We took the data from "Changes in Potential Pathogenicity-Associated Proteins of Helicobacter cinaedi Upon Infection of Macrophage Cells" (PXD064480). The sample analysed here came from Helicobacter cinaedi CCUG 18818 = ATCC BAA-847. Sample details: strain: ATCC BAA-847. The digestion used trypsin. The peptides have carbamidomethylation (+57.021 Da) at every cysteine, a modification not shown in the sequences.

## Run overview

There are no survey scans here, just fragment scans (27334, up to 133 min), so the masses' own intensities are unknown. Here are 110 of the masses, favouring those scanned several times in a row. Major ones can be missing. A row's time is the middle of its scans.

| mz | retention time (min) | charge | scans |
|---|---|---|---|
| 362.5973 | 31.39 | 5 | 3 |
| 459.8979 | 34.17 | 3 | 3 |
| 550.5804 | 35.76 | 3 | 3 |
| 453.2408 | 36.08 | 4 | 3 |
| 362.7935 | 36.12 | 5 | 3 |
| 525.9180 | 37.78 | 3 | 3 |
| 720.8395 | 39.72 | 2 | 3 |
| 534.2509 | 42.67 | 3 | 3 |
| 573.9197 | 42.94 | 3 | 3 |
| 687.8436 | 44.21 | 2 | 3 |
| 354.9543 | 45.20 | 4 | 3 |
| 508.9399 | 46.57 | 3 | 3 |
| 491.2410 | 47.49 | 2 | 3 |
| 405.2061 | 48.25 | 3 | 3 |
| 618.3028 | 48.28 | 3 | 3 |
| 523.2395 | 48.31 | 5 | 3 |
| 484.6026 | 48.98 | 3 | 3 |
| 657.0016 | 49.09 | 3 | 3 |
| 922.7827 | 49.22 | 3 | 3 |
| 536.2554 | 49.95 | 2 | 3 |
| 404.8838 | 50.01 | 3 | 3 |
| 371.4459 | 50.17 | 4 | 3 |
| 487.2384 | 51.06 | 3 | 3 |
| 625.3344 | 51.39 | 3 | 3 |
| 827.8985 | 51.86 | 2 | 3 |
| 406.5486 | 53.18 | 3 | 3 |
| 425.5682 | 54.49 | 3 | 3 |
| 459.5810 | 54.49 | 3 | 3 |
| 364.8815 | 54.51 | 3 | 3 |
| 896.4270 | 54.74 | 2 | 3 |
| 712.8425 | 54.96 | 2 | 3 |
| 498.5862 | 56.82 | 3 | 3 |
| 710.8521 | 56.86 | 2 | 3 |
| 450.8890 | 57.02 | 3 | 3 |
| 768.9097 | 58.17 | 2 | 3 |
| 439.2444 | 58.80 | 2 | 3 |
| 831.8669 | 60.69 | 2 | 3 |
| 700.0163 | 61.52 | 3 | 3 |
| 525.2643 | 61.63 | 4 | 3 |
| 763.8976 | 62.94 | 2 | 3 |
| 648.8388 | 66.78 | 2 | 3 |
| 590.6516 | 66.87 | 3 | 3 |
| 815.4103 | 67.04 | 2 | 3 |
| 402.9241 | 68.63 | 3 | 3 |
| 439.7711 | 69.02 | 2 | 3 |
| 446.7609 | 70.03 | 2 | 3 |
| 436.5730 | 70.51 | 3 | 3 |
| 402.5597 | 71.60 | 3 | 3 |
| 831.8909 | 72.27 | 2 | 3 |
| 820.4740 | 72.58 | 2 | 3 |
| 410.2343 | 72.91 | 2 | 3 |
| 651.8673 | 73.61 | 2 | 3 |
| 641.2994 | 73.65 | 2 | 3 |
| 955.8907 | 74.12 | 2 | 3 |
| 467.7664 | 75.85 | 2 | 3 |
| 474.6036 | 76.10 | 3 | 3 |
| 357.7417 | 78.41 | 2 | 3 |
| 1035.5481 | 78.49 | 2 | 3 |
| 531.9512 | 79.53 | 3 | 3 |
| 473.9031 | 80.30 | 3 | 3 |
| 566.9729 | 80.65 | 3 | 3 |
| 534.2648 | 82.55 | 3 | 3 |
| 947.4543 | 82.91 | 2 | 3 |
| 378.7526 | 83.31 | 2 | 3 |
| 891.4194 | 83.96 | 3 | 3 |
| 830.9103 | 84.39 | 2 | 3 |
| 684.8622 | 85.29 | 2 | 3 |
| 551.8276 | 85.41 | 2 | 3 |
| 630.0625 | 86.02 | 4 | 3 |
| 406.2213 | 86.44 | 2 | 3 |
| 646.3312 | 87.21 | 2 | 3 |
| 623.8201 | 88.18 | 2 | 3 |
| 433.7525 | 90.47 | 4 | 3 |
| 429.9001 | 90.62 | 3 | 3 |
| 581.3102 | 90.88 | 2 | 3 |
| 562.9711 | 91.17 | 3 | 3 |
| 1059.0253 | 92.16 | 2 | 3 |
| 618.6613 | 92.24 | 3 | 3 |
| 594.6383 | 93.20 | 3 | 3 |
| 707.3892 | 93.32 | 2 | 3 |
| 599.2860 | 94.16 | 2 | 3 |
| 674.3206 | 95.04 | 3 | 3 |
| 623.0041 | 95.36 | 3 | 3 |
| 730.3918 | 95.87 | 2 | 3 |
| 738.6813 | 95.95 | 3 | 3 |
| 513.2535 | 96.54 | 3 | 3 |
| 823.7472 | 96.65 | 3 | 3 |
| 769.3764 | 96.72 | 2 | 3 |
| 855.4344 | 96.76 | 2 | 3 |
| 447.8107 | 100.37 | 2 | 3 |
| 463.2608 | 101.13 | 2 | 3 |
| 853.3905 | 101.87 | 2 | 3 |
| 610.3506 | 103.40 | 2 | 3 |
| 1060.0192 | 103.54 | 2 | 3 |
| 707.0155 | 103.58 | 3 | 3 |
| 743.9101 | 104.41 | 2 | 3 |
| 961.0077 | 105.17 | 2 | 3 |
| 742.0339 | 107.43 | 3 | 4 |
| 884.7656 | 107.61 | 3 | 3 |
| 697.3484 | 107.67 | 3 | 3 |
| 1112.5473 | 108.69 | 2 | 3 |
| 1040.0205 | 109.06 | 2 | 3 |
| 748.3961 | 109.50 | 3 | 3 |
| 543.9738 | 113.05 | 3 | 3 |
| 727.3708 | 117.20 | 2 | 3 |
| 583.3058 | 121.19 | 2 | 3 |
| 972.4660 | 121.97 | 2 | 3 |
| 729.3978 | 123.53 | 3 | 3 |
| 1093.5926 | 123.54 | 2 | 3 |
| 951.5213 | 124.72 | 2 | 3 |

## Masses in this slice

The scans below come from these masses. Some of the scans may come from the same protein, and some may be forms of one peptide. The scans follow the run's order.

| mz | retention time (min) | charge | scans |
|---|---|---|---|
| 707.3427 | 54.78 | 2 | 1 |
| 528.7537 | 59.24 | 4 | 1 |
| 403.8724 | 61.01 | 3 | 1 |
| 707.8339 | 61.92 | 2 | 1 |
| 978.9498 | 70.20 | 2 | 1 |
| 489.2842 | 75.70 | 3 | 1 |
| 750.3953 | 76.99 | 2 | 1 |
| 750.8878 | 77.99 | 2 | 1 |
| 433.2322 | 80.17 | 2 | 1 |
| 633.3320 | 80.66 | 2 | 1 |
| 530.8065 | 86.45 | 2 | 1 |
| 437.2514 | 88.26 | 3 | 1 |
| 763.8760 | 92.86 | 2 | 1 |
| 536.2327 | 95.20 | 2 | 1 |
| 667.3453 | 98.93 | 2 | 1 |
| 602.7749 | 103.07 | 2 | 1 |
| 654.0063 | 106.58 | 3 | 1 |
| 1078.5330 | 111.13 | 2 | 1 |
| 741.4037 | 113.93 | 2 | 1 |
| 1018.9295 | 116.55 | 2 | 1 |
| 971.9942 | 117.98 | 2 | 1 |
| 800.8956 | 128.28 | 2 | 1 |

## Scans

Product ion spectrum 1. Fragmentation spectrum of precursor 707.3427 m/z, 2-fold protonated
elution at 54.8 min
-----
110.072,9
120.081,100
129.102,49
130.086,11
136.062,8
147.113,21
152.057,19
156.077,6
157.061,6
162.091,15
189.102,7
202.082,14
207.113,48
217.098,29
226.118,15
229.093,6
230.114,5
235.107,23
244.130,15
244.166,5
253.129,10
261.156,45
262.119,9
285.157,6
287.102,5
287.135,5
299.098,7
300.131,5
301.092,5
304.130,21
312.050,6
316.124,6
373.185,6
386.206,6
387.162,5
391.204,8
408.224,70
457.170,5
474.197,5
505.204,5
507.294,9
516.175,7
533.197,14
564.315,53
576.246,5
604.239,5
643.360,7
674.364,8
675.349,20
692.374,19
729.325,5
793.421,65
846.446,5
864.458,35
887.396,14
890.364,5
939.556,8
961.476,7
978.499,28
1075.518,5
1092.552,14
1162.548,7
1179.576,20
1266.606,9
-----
ID: FSSNNATQGVFNK
Estimated confidence: 99%
From: Adenylylsulfate kinase (HCBAA847_0907, A0AAI8QGV6)
What each peak is: 120.081: imm. F, 408.224: y3, 793.421: y7, 564.315: y5, 129.102: y1-18, 207.113: a2, 261.156: y2, 864.458: y8, 217.098: b2-18, 978.499: y9, 235.107: b2, 147.113: y1, 304.130: b3-18, 1179.576: y11, 675.349: y6-17, 692.374: y6, 244.130: y2-17, 202.082: int. SN, 533.197: b5-17, 1092.552: y10, 130.086: y1-17, 262.119: int. FN, 507.294: y4, 1266.606: y12, 961.476: y9-17, 1162.548: y11-17, 229.093: int. NN, 316.124: int. SNN, 285.157: int. QGV, 386.206: int. TQGV, 287.135: int. NAT, 604.239: b6-17, 230.114: int. TQ, 300.131: int. NNA, 387.162: int. SNNA, 846.446: y8-18, 890.364: b9-17, 1075.518: y10-17

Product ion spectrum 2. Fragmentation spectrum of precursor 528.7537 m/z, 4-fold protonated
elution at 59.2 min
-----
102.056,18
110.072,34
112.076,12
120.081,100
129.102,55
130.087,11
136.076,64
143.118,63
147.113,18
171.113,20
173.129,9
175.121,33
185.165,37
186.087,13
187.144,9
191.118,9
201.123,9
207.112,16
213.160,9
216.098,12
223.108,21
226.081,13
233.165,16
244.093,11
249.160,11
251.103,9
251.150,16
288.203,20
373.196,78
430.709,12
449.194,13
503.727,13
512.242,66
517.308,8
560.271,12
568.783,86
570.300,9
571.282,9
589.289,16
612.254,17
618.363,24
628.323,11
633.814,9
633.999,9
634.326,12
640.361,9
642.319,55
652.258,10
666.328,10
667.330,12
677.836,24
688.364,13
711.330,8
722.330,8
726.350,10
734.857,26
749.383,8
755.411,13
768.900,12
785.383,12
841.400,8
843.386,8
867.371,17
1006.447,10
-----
ID: AVENETNAFIYDNHYRR
Estimated confidence: 99%
From: Adenylylsulfate kinase (HCBAA847_0907, A0AAI8QGV6)
What each peak is: 120.081: imm. F, 568.783: y8^2+, 373.196: y5^2+, 512.242: y7^2+, 136.076: imm. Y, 143.118: a2, 642.319: y9^2+, 110.072: imm. H, 175.121: y1, 734.857: y11^2+, 677.836: y10^2+, 171.113: b2, 102.056: imm. E, 186.087: int. NA, 503.727: y7-17^2+, 226.081: int. EN-18, 430.709: y6^2+, 216.098: int. TN, 785.383: y12^2+, 560.271: y8-17^2+, 244.093: int. EN, 726.350: y11-17^2+, 1006.447: y7-17, 843.386: y6-17

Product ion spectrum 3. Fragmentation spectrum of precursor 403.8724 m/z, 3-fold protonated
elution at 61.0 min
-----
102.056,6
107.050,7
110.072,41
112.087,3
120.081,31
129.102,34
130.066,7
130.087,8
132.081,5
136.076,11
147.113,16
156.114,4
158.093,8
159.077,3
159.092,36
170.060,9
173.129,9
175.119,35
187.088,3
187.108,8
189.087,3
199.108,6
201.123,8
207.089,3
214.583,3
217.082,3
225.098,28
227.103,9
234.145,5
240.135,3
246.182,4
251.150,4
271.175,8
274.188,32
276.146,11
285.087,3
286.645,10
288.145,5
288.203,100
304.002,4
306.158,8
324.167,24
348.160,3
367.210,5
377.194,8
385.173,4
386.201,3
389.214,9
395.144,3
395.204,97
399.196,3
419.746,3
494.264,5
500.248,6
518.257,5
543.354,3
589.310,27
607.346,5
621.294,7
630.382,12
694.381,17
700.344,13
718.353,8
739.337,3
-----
ID: HSVAPEWDLR
Estimated confidence: 99%
From: Invasion antigen B (ciaB, A0AAI8MMN6)
What each peak is: 288.203: y2, 395.204: b4, 110.072: imm. H, 159.092: imm. W, 175.119: y1, 225.098: b2, 589.310: y4, 324.167: b3, 700.344: y5-18, 286.645: y4-17^2+, 227.103: int. PE, 187.108: int. SV, 306.158: b3-18, 377.194: b4-18, 718.353: y5, 158.093: y1-17, 271.175: y2-17, 621.294: b6, 102.056: imm. E, 199.108: int. PE-28, 367.210: a4, 112.087: imm. R-17, 399.196: y6-18^2+, 386.201: y3-17, 207.089: b2-18

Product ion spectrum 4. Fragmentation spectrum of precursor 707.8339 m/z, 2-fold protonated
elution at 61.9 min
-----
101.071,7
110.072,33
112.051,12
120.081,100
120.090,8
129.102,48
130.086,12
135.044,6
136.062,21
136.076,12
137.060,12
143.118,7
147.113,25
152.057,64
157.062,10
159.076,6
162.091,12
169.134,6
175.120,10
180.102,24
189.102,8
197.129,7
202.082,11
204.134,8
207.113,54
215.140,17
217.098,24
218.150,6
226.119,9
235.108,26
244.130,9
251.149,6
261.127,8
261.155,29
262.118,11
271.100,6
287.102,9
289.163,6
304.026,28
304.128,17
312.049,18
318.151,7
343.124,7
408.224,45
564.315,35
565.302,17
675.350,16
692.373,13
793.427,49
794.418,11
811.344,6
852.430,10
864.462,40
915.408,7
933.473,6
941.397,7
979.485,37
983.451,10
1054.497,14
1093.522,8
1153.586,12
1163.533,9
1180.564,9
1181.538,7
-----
Against scan 1, the neutral mass is about 0.98 Da heavier. Recurring here: scan 1's b2, y1, y2, y3, y5, y6, y7 and y8. Moved by the same mass: scan 1's y9 to 979.485, y10 to 1093.522, y11 to 1180.564.
ID: FSSNN[Deamidated]ATQGVFNK
Estimated confidence: 98%
From: Adenylylsulfate kinase (HCBAA847_0907, A0AAI8QGV6)
What each peak is: 120.081: imm. F, 207.113: a2, 793.427: y7, 129.102: y1-18, 408.224: y3, 864.462: y8, 979.485: y9, 564.315: y5, 261.155: y2, 235.108: b2, 147.113: y1, 217.098: b2-18, 304.128: b3-18, 675.350: y6-17, 692.373: y6, 130.086: y1-17, 262.118: int. FN, 202.082: int. SN, 1180.564: y11, 244.130: y2-17, 1163.533: y11-17, 1093.522: y10, 101.071: imm. Q

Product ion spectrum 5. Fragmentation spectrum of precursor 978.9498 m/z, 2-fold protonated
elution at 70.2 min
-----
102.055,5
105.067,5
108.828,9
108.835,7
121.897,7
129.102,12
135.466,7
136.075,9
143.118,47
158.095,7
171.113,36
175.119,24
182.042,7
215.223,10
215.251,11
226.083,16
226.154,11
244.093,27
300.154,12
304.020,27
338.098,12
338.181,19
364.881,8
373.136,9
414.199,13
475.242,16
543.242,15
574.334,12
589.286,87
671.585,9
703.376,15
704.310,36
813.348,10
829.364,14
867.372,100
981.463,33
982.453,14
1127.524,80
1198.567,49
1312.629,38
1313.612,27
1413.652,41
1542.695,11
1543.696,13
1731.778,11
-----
ID: AVENETNAFIYDNHYR via the M+1 peak
Estimated confidence: 99%
From: Adenylylsulfate kinase (HCBAA847_0907, A0AAI8QGV6)
What each peak is: 867.372: y6, 589.286: y4, 1127.524: y8, 1198.567: y9, 143.118: a2, 1413.652: y11, 704.310: y5, 171.113: b2, 244.093: int. EN, 175.119: y1, 338.181: y2, 475.242: y3, 226.083: int. EN-18, 543.242: b5, 829.364: b8, 414.199: b4, 1543.696: y12 isotope, 300.154: b3, 1542.695: y12, 136.075: imm. Y, 373.136: int. ENE, 158.095: y1-17, 102.055: imm. E

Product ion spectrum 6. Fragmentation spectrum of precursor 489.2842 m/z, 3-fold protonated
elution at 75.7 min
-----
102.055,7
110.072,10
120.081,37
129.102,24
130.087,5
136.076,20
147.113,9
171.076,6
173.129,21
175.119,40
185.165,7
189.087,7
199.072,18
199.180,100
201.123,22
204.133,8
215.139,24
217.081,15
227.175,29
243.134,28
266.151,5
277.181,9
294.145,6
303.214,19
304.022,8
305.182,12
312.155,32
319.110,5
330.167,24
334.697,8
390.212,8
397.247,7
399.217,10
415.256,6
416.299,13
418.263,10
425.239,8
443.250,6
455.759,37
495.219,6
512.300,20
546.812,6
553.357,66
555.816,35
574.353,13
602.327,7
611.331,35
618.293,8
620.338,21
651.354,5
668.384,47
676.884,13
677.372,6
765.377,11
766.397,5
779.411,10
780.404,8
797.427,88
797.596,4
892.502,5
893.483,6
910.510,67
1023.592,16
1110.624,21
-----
ID: ILESLLEDHIKR
Estimated confidence: 99%
From: Invasion antigen B (ciaB, A0AAI8MMN6)
What each peak is: 199.180: a2, 797.427: y6, 910.510: y7, 553.357: y4, 668.384: y5, 175.119: y1, 455.759: y7^2+, 555.816: y9^2+, 611.331: y10-18^2+, 312.155: int. LES-18, 227.175: b2, 243.134: int. LE, 330.167: int. LES, 215.139: int. LE-28, 201.123: int. SL, 173.129: int. SL-28, 1110.624: y9, 620.338: y10^2+, 512.300: y8^2+, 303.214: y2, 199.072: int. ES-18, 1023.592: y8, 217.081: int. ES, 676.884: y11^2+, 416.299: y3, 779.411: y6-18, 399.217: y6^2+, 110.072: imm. H, 277.181: y4^2+, 425.239: b4-18, 390.212: y6-18^2+, 334.697: y5^2+, 780.404: y6-17, 102.055: imm. E, 189.087: int. ES-28, 443.250: b4, 415.256: a4, 546.812: y9-18^2+, 495.219: int. LEDH, 893.483: y7-17, 651.354: y5-17, 892.502: y7-18

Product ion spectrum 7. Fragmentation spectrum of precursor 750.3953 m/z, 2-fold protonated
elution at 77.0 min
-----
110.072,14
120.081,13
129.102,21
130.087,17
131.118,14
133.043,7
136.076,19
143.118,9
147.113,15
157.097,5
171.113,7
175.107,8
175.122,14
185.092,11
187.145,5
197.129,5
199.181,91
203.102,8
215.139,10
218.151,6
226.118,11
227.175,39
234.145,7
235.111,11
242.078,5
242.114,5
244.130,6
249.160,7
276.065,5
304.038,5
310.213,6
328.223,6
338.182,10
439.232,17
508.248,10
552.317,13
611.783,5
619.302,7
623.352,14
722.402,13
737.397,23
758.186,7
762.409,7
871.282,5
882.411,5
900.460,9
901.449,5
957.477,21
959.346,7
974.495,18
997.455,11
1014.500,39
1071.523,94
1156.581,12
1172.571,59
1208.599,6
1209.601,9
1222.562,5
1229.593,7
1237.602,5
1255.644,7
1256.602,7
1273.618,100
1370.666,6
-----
ID: IITTGGGYNALTYR
Estimated confidence: 99%
From: Adenylylsulfate kinase (HCBAA847_0907, A0AAI8QGV6)
What each peak is: 1273.618: y12, 1071.523: y10, 199.181: a2, 1172.571: y11, 227.175: b2, 1014.500: y9, 737.397: y6, 957.477: y8, 136.076: imm. Y, 439.232: y3, 623.352: y5, 175.122: y1, 552.317: y4, 185.092: int. TT-18, 215.139: int. IT, 338.182: y2, 900.460: y7, 203.102: int. TT, 175.107: int. TT-28, 1256.602: y12-17, 328.223: b3, 310.213: b3-18, 197.129: int. IT-18, 187.145: int. IT-28

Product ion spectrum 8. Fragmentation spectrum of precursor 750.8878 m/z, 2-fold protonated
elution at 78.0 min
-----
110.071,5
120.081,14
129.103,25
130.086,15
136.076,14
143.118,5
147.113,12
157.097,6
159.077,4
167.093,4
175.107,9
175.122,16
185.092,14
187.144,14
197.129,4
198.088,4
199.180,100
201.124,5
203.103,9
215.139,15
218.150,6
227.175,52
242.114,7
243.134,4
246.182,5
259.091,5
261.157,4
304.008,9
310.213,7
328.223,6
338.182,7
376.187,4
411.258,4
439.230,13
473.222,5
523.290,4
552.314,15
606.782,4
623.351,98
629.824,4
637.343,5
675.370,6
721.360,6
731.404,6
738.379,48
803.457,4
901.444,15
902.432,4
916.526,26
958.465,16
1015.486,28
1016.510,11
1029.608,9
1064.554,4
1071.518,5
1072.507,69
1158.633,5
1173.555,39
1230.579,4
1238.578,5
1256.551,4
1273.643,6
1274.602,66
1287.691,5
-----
Relative to scan 7, this peptide measures about 0.98 Da heavier. Recurring here: scan 7's b2, b3, y2, y3, y4 and y5. Moved by the same mass: scan 7's y6 to 738.379, y7 to 901.444, y8 to 958.465, y9 to 1015.486, y10 to 1072.507.
ID: IITTGGGYN[Deamidated]ALTYR
Estimated confidence: 99%
From: Adenylylsulfate kinase (HCBAA847_0907, A0AAI8QGV6)
What each peak is: 199.180: a2, 623.351: y5, 1072.507: y10, 1274.602: y12, 227.175: b2, 738.379: y6, 1173.555: y11, 1015.486: y9, 958.465: y8, 901.444: y7, 215.139: int. IT, 552.314: y4, 136.076: imm. Y, 187.144: int. IT-28, 185.092: int. TT-18, 439.230: y3, 175.107: int. TT-28, 203.103: int. TT, 310.213: b3-18, 338.182: y2, 328.223: b3, 411.258: b4-18, 197.129: int. IT-18, 159.077: int. TG

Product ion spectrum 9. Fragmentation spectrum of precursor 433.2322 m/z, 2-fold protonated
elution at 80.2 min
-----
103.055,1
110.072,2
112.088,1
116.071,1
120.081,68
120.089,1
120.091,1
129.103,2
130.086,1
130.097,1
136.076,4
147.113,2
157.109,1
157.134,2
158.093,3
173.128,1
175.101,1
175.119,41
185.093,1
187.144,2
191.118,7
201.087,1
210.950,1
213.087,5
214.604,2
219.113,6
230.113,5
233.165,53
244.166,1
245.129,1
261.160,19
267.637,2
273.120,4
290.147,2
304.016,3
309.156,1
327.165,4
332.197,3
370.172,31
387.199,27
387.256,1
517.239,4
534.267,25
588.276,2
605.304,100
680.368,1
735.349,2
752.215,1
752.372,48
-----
ID: IFAFPDR
Estimated confidence: 99%
From: Invasion antigen B (ciaB, A0AAI8MMN6)
What each peak is: 605.304: y5, 120.081: imm. F, 233.165: a2, 752.372: y6, 175.119: y1, 370.172: y3-17, 387.199: y3, 534.267: y4, 261.160: b2, 191.118: int. FA-28, 219.113: int. FA, 213.087: int. PD, 517.239: y4-17, 273.120: y2-17, 332.197: b3, 158.093: y1-17, 588.276: y5-17, 735.349: y6-17, 290.147: y2, 267.637: y4^2+, 157.109: y1-18, 112.088: imm. R-17, 185.093: int. PD-28, 245.129: int. FP

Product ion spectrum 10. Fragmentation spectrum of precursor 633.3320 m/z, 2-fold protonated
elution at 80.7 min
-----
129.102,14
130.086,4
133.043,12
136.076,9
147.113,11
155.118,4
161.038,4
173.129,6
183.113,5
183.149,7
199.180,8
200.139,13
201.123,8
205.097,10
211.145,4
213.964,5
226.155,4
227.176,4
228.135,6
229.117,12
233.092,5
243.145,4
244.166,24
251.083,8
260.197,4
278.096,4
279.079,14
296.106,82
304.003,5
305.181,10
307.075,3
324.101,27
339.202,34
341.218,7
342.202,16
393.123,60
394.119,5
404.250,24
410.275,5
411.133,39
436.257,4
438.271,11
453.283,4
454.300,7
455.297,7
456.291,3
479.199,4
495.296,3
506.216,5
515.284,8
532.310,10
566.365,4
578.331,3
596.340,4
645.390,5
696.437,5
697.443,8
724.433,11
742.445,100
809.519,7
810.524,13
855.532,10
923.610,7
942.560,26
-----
ID: CYSIPLQVGTK
Estimated confidence: 99%
From: Invasion antigen B (ciaB, A0AAI8MMN6)
What each peak is: 742.445: y7, 296.106: a2, 393.123: b3-18, 411.133: b3, 339.202: int. PLQ, 324.101: b2, 942.560: y9, 404.250: y4, 129.102: y1-18, 200.139: int. QV-28, 133.043: a1, 438.271: int. PLQV, 724.433: y7-18, 147.113: y1, 855.532: y8, 532.310: y5, 305.181: y3, 136.076: imm. Y, 515.284: y5-17, 201.123: int. SI, 341.218: int. LQV, 183.149: int. IP-28, 228.135: int. QV, 173.129: int. SI-28, 183.113: int. SI-18, 645.390: y6, 130.086: y1-17, 211.145: int. IP, 596.340: int. PLQVGT, 495.296: int. PLQVG
Probably co-isolated: LDLLINKPIPK, 2+, precursor 632.41. Ions: 229.117: b2, 244.166: y2, 342.202: b3, 454.300: y4, 696.437: y6, 809.519: y7

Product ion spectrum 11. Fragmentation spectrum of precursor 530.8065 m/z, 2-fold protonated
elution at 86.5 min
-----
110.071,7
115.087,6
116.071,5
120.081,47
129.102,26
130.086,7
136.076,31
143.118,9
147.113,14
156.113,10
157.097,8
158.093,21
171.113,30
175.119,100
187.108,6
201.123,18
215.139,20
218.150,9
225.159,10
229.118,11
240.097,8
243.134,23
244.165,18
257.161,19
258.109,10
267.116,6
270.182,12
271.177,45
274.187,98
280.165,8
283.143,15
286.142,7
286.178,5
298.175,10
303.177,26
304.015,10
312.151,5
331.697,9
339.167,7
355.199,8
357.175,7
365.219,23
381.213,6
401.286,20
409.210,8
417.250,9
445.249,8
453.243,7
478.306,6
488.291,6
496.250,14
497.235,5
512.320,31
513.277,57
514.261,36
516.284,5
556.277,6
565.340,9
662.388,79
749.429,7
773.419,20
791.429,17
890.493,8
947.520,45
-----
ID: IGVEPSLFAK
Estimated confidence: 99%
From: Adenylylsulfate kinase (HCBAA847_0907, A0AAI8QGV6)
What each peak is: 662.388: y6, 120.081: imm. F, 947.520: y9, 171.113: b2, 129.102: y1-18, 365.219: y3, 773.419: y7-18, 201.123: y2-17, 791.429: y7, 147.113: y1, 270.182: b3, 298.175: int. PSL, 331.697: y6^2+, 218.150: y2, 143.118: a2, 565.340: y5, 280.165: int. PSL-18, 890.493: y8, 130.086: y1-17, 286.142: int. GVE, 478.306: y4, 381.213: b4-18, 516.284: int. PSLFA

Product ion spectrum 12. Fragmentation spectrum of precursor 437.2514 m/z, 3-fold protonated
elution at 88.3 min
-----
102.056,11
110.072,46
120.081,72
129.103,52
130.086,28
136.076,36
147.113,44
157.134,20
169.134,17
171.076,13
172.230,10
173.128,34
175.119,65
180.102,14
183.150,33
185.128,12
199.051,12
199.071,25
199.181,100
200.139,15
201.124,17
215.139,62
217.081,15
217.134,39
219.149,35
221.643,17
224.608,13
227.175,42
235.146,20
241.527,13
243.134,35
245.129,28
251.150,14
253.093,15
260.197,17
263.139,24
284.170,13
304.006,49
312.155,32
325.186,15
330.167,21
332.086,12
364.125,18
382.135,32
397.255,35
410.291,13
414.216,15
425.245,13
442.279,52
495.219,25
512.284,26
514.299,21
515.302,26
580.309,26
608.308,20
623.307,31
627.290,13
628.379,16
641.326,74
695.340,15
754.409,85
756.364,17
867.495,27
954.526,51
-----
Against scan 6, the neutral mass is about 156.10 Da lighter. Recurring here: scan 6's b2. Moved by the same mass: scan 6's y2 to 147.113 (y1 here), y3 to 260.197 (y2 here), y4 to 397.255 (y3 here), y5 to 512.284 (y4 here), y6 to 641.326 (y5 here).
ID: ILESLLEDHIK
Estimated confidence: 99%
From: Invasion antigen B (ciaB, A0AAI8MMN6)
What each peak is: 199.181: a2, 754.409: y6, 641.326: y5, 129.103: y1-18, 954.526: y8, 110.072: imm. H, 147.113: y1, 227.175: b2, 397.255: y3, 312.155: int. LES-18, 382.135: int. EDH, 130.086: y1-17, 867.495: y7, 512.284: y4, 495.219: int. LEDH, 330.167: int. LES, 364.125: int. EDH-18, 260.197: y2, 102.056: imm. E

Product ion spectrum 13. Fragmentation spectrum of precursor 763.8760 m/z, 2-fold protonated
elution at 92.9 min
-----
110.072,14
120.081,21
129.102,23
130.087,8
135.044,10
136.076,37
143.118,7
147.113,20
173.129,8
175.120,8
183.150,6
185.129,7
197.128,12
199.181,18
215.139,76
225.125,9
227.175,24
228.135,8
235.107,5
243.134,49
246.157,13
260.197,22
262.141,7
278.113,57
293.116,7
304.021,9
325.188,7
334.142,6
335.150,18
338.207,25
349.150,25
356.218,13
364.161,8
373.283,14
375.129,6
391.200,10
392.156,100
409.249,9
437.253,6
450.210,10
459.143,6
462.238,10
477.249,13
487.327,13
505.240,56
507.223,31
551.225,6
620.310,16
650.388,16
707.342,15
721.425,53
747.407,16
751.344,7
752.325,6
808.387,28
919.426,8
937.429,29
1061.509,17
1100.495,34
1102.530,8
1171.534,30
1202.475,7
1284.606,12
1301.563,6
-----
ID: EILAYETSLGGMDK
Estimated confidence: 99%
From: Invasion antigen B (ciaB, A0AAI8MMN6)
What each peak is: 215.139: a2, 243.134: b2, 136.076: imm. Y, 1100.495: y10, 507.223: y5, 1171.534: y11, 937.429: y9, 808.387: y8, 338.207: b3-18, 129.102: y1-18, 147.113: y1, 620.310: y6, 707.342: y7, 356.218: b3, 1284.606: y12, 225.125: b2-18, 409.249: b4-18, 130.087: y1-17, 228.135: int. LGG, 919.426: y9-18, 262.141: y2

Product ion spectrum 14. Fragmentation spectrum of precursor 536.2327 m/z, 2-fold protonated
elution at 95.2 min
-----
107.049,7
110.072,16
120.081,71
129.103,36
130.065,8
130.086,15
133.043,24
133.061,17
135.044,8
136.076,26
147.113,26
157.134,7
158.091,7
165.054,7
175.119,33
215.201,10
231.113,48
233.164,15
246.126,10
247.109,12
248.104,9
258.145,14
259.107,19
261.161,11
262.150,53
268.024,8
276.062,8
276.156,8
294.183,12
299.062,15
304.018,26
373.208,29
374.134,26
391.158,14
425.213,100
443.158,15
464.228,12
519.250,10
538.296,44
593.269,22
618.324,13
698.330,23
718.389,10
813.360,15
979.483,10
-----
ID: [Gln->pyro-Glu]-QFDCIYSR
Estimated confidence: 99%
From: Adenylylsulfate kinase (HCBAA847_0907, A0AAI8QGV6)
What each peak is: 425.213: y3, 120.081: imm. F, 262.150: y2, 231.113: a2, 538.296: y4, 175.119: y1, 374.134: b3, 136.076: imm. Y, 133.043: imm. C(cam), 698.330: y5, 259.107: b2, 813.360: y6, 276.062: int. DC, 158.091: y1-17

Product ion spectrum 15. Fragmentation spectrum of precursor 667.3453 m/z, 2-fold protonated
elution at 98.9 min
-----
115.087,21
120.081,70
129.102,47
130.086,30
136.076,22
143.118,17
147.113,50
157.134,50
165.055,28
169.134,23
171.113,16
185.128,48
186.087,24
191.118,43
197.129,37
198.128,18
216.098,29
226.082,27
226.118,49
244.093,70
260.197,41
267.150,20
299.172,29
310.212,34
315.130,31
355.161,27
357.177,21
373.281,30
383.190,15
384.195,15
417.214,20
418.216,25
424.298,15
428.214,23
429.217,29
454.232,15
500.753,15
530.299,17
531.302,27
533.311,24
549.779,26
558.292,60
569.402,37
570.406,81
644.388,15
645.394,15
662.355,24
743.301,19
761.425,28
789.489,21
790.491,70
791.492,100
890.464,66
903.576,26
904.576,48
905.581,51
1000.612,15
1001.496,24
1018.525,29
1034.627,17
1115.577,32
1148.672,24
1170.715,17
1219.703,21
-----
ID: AFPQEVECIIK
Estimated confidence: 99%
From: Invasion antigen B (ciaB, A0AAI8MMN6)
What each peak is: 120.081: imm. F, 890.464: y7, 558.292: y9^2+, 147.113: y1, 129.102: y1-18, 191.118: a2, 260.197: y2, 1115.577: y9, 130.086: y1-17, 373.281: y3, 1018.525: y8, 761.425: y6, 355.161: int. PQE, 549.779: y9-17^2+, 533.311: y4, 662.355: y5, 1001.496: y8-17, 357.177: int. QEV, 743.301: int. PQEVEC, 454.232: int. PQEV

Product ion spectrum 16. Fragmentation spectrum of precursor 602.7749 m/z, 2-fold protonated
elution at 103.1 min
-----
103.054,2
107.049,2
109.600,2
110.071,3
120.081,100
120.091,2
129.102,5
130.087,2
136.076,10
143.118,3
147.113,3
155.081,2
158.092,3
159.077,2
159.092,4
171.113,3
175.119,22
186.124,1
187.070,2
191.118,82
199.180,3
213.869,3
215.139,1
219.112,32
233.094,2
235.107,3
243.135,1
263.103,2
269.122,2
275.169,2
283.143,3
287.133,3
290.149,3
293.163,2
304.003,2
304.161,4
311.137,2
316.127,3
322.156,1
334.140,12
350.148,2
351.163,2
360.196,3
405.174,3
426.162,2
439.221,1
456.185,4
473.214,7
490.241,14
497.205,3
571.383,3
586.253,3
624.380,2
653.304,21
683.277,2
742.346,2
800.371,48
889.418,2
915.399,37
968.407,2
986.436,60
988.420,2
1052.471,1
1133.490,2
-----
ID: AFADFYWER
Estimated confidence: 99%
From: Invasion antigen B (ciaB, A0AAI8MMN6)
What each peak is: 120.081: imm. F, 191.118: a2, 986.436: y7, 800.371: y5, 915.399: y6, 219.112: b2, 175.119: y1, 653.304: y4, 490.241: y3, 334.140: int. FAD, 136.076: imm. Y, 473.214: y3-17, 159.092: imm. W, 304.161: y2, 283.143: int. FY-28, 290.149: b3, 235.107: int. DF-28, 316.127: int. WE, 287.133: y2-17, 497.205: int. ADFY, 158.092: y1-17, 405.174: b4, 426.162: int. DFY, 350.148: int. YW, 187.070: int. AD, 311.137: int. FY, 263.103: int. DF, 159.077: int. AD-28, 322.156: int. YW-28

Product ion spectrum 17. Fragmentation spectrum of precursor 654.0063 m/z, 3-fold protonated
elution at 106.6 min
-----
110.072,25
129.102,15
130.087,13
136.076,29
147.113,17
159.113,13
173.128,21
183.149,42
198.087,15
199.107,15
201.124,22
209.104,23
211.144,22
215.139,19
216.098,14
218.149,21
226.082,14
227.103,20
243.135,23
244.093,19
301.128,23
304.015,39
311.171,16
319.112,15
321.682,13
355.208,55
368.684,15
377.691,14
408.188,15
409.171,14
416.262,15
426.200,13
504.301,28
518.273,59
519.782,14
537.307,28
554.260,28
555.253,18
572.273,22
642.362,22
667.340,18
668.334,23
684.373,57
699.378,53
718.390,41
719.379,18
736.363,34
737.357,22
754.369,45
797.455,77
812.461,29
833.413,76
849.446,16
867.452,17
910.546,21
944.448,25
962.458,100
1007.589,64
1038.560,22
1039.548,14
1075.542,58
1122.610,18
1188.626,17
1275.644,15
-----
ID: QSIENLSLLEDSIYHAK
Estimated confidence: 99%
From: Invasion antigen B (ciaB, A0AAI8MMN6)
What each peak is: 962.458: y8, 833.413: y7, 518.273: y4, 1075.542: y9, 355.208: y3, 754.369: b7-18, 718.390: y6, 136.076: imm. Y, 554.260: b5-18, 110.072: imm. H, 944.448: y8-18, 243.135: int. IE, 301.128: int. YH, 209.104: int. HA, 572.273: b5, 201.124: y2-17, 218.149: y2, 244.093: int. EN, 215.139: int. IE-28, 667.340: b6-18, 1188.626: y10, 147.113: y1, 867.452: b8-18, 311.171: b3-18, 129.102: y1-18, 198.087: b2-18, 216.098: b2, 226.082: int. EN-18, 130.087: y1-17
Probably co-isolated: VSDPILFGYAVK, 2+, precursor 654.86. Ions: 537.307: y5, 684.373: y6, 797.455: y7, 910.546: y8, 1007.589: y9

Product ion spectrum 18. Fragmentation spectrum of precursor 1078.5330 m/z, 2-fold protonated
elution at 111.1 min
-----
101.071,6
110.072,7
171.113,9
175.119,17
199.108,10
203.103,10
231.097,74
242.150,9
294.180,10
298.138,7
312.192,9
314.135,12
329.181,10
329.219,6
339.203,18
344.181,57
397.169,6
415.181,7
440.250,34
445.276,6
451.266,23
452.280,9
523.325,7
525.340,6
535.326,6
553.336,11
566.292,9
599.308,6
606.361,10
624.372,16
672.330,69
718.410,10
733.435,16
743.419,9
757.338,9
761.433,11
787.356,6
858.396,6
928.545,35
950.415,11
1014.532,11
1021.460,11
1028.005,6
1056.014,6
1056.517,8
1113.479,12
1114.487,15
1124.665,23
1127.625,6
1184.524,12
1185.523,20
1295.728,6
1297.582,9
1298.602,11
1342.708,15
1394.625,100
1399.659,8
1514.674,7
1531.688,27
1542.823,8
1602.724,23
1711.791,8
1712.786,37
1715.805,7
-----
ID: TPLQIAHPFEYYEDIYR via the M+1 peak
Estimated confidence: 99%
From: Invasion antigen B (ciaB, A0AAI8MMN6)
What each peak is: 1394.625: y10, 440.250: b4, 1531.688: y11, 1602.724: y12, 451.266: y3, 339.203: int. PLQ, 175.119: y1, 624.372: b6, 733.435: a7, 553.336: b5, 761.433: b7, 1021.460: y7, 294.180: b3-18, 199.108: b2, 606.361: b6-18, 743.419: b7-18, 1297.582: y9, 312.192: b3, 171.113: a2, 566.292: y4, 757.338: y11-18^2+, 110.072: imm. H, 1715.805: y13, 523.325: int. PLQIA, 535.326: b5-18, 101.071: imm. Q, 525.340: a5, 858.396: y6

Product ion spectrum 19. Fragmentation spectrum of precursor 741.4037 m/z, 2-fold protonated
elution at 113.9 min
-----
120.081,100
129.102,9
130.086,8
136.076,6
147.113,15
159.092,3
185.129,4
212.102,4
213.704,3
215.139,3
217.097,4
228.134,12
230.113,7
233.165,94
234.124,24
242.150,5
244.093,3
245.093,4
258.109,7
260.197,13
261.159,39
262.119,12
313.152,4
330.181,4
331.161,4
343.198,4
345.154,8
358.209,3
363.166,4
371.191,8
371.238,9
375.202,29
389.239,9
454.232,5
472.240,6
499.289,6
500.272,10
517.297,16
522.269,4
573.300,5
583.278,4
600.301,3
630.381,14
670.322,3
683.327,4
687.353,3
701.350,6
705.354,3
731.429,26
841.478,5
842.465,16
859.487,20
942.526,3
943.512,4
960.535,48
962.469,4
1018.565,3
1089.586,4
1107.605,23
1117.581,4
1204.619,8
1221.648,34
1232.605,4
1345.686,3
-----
ID: FLNFTQTLQEIK
Estimated confidence: 99%
From: Adenylylsulfate kinase (HCBAA847_0907, A0AAI8QGV6)
What each peak is: 120.081: imm. F, 233.165: a2, 960.535: y8, 261.159: b2, 1221.648: y10, 375.202: b3, 731.429: y6, 234.124: int. NF-28, 1107.605: y9, 859.487: y7, 842.465: y7-17, 517.297: y4, 147.113: y1, 630.381: y5, 260.197: y2, 262.119: int. NF, 228.134: int. LN, 500.272: y4-17, 129.102: y1-18, 389.239: y3, 130.086: y1-17, 345.154: int. NFT-18, 371.191: int. LQE, 230.113: int. TQ, 258.109: int. QE, 472.240: int. TLQE, 499.289: y4-18, 841.478: y7-18, 242.150: int. LQ, 212.102: int. TQ-18, 943.512: y8-17, 343.198: int. QTL, 522.269: b4, 1089.586: y9-18, 363.166: int. NFT, 313.152: int. TQT-18, 331.161: int. TQT, 215.139: int. TL, 942.526: y8-18

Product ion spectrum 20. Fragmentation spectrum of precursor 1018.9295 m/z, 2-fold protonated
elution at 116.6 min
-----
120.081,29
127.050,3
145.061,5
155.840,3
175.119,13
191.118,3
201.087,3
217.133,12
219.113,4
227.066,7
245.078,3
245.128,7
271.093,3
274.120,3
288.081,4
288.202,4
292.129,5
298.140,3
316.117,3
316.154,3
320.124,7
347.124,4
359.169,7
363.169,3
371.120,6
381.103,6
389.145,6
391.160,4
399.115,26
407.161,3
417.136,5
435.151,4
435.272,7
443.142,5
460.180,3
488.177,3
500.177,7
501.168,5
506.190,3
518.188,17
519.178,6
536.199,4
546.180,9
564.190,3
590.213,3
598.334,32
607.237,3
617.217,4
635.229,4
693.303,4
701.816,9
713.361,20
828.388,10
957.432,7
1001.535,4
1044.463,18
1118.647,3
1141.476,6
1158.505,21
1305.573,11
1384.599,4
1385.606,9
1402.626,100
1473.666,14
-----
ID: EDN[Deamidated]GFAPFNSEDDYFIR
Estimated confidence: 90%
From: Adenylylsulfate kinase (HCBAA847_0907, A0AAI8QGV6)
What each peak is: 1402.626: y11, 598.334: y4, 120.081: imm. F, 399.115: b4-18, 1158.505: y9, 713.361: y5, 1044.463: y8, 1473.666: y12, 175.119: y1, 217.133: int. PF-28, 1305.573: y10, 828.388: y6, 546.180: b5-18, 1385.606: y11-17, 701.816: y11^2+, 320.124: int. N[Deamidated]GF, 245.128: int. PF, 435.272: y3, 227.066: b2-18, 957.432: y7, 359.169: int. PFN, 1141.476: y9-17, 288.202: y2, 288.081: int. DN[Deamidated]G, 635.229: b6, 536.199: a5, 617.217: b6-18, 693.303: y11-17^2+, 219.113: int. FA, 435.151: int. DN[Deamidated]GF, 391.160: int. N[Deamidated]GFA, 564.190: b5, 191.118: int. FA-28, 245.078: b2, 607.237: a6

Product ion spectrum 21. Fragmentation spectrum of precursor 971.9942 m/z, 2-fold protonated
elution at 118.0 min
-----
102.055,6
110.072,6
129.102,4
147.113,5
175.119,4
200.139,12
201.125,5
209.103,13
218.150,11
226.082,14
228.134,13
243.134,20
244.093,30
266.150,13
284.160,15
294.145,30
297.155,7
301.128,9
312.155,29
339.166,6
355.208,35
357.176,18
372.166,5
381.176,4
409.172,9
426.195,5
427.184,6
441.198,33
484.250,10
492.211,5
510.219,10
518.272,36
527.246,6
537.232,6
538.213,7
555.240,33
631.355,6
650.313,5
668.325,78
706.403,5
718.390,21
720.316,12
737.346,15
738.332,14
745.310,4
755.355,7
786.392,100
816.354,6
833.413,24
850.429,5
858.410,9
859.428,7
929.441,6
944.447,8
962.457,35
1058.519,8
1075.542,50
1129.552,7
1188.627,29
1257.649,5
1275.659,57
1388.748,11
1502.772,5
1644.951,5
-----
Against scan 17, this peptide measures about 17.02 Da lighter. Recurring here: scan 17's y2, y3, y4, y6, y7, y8, y9 and y10. Moved by the same mass: scan 17's b5 to 555.240.
ID: [Gln->pyro-Glu]-QSIENLSLLEDSIYHAK
Estimated confidence: 99%
From: Invasion antigen B (ciaB, A0AAI8MMN6)
What each peak is: 668.325: b6, 1275.659: y11, 1075.542: y9, 518.272: y4, 355.208: y3, 962.457: y8, 441.198: b4, 555.240: b5, 244.093: int. EN, 294.145: b3-18, 312.155: b3, 1188.627: y10, 833.413: y7, 718.390: y6, 243.134: int. IE, 357.176: int. IEN, 737.346: b7-18, 284.160: a3, 226.082: int. EN-18, 738.332: b7-17, 209.103: int. HA, 228.134: int. NL, 200.139: y2-18, 1388.748: y12, 218.150: y2, 301.128: int. YH, 1058.519: y9-17, 944.447: y8-18, 538.213: b5-17, 755.355: b7, 339.166: int. IEN-18, 537.232: b5-18, 631.355: y5, 527.246: a5, 110.072: imm. H, 102.055: imm. E, 372.166: int. YHA, 1502.772: y13, 147.113: y1, 650.313: b6-18, 850.429: b8-18, 201.125: y2-17, 1257.649: y11-18, 129.102: y1-18

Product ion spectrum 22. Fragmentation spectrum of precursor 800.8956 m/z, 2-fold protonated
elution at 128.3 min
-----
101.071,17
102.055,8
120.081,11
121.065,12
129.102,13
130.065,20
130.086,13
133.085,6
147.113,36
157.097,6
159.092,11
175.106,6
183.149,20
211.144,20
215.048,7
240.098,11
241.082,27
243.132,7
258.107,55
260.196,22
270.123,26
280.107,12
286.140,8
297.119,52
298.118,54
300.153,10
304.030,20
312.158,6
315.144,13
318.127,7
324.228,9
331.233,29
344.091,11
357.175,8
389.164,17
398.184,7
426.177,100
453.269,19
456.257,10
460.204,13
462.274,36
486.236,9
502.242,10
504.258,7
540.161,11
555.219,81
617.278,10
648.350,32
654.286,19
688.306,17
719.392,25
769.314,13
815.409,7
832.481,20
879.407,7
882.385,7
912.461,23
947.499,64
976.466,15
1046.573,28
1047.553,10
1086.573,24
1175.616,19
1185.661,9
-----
ID: [Gln->pyro-Glu]-QWQEVDLAWMAIK
Estimated confidence: 99%
From: Invasion antigen B (ciaB, A0AAI8MMN6)
What each peak is: 426.177: b3, 555.219: b4, 947.499: y8, 258.107: int. QE, 298.118: b2, 462.274: y4, 147.113: y1, 648.350: y5, 331.233: y3, 1046.573: y9, 270.123: a2, 719.392: y6, 260.196: y2, 832.481: y7, 654.286: b5, 1175.616: y10, 389.164: int. AWM, 101.071: imm. Q, 315.144: int. WQ, 769.314: b6, 130.086: y1-17, 129.102: y1-18, 280.107: b2-18, 159.092: imm. W, 240.098: int. QE-18, 300.153: int. DLA, 486.236: int. DLAW, 102.055: imm. E, 357.175: int. QEV, 398.184: a3, 318.127: int. WM

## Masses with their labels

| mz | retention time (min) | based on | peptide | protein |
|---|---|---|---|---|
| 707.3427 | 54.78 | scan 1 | FSSNNATQGVFNK | Adenylylsulfate kinase (A0AAI8QGV6) |
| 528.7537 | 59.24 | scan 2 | AVENETNAFIYDNHYRR | Adenylylsulfate kinase (A0AAI8QGV6) |
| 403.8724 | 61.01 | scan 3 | HSVAPEWDLR | ciaB |
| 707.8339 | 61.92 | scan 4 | FSSNN[Deamidated]ATQGVFNK | Adenylylsulfate kinase (A0AAI8QGV6) |
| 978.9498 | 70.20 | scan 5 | AVENETNAFIYDNHYR via the M+1 peak | Adenylylsulfate kinase (A0AAI8QGV6) |
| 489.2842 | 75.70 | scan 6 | ILESLLEDHIKR | ciaB |
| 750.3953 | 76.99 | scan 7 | IITTGGGYNALTYR | Adenylylsulfate kinase (A0AAI8QGV6) |
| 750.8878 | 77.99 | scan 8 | IITTGGGYN[Deamidated]ALTYR | Adenylylsulfate kinase (A0AAI8QGV6) |
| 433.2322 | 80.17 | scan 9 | IFAFPDR | ciaB |
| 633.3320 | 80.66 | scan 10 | CYSIPLQVGTK | ciaB |
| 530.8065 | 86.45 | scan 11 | IGVEPSLFAK | Adenylylsulfate kinase (A0AAI8QGV6) |
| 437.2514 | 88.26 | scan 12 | ILESLLEDHIK | ciaB |
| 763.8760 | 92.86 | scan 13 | EILAYETSLGGMDK | ciaB |
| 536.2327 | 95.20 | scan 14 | [Gln->pyro-Glu]-QFDCIYSR | Adenylylsulfate kinase (A0AAI8QGV6) |
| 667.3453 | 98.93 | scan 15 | AFPQEVECIIK | ciaB |
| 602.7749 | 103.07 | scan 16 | AFADFYWER | ciaB |
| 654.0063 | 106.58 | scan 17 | QSIENLSLLEDSIYHAK | ciaB |
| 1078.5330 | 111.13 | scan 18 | TPLQIAHPFEYYEDIYR via the M+1 peak | ciaB |
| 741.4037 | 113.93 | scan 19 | FLNFTQTLQEIK | Adenylylsulfate kinase (A0AAI8QGV6) |
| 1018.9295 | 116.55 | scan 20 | EDN[Deamidated]GFAPFNSEDDYFIR | Adenylylsulfate kinase (A0AAI8QGV6) |
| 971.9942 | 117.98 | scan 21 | [Gln->pyro-Glu]-QSIENLSLLEDSIYHAK | ciaB |
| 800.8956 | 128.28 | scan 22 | [Gln->pyro-Glu]-QWQEVDLAWMAIK | ciaB |

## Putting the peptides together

- Scans 1, 2, 4, 5, 7, 8, 11, 14, 19 and 20: 8 peptides of Adenylylsulfate kinase (HCBAA847_0907, A0AAI8QGV6). These scans cover residues 15-24, 122-129, 174-202, 206-218, 232-245 and 253-269 of its 279 residues.
- Scans 3, 6, 9, 10, 12, 13, 15, 16, 17, 18, 21 and 22: 11 peptides of Invasion antigen B (ciaB, A0AAI8MMN6). These scans cover residues 235-245, 254-264, 268-284, 309-348, 430-436, 544-569 and 665-673 of its 685 residues.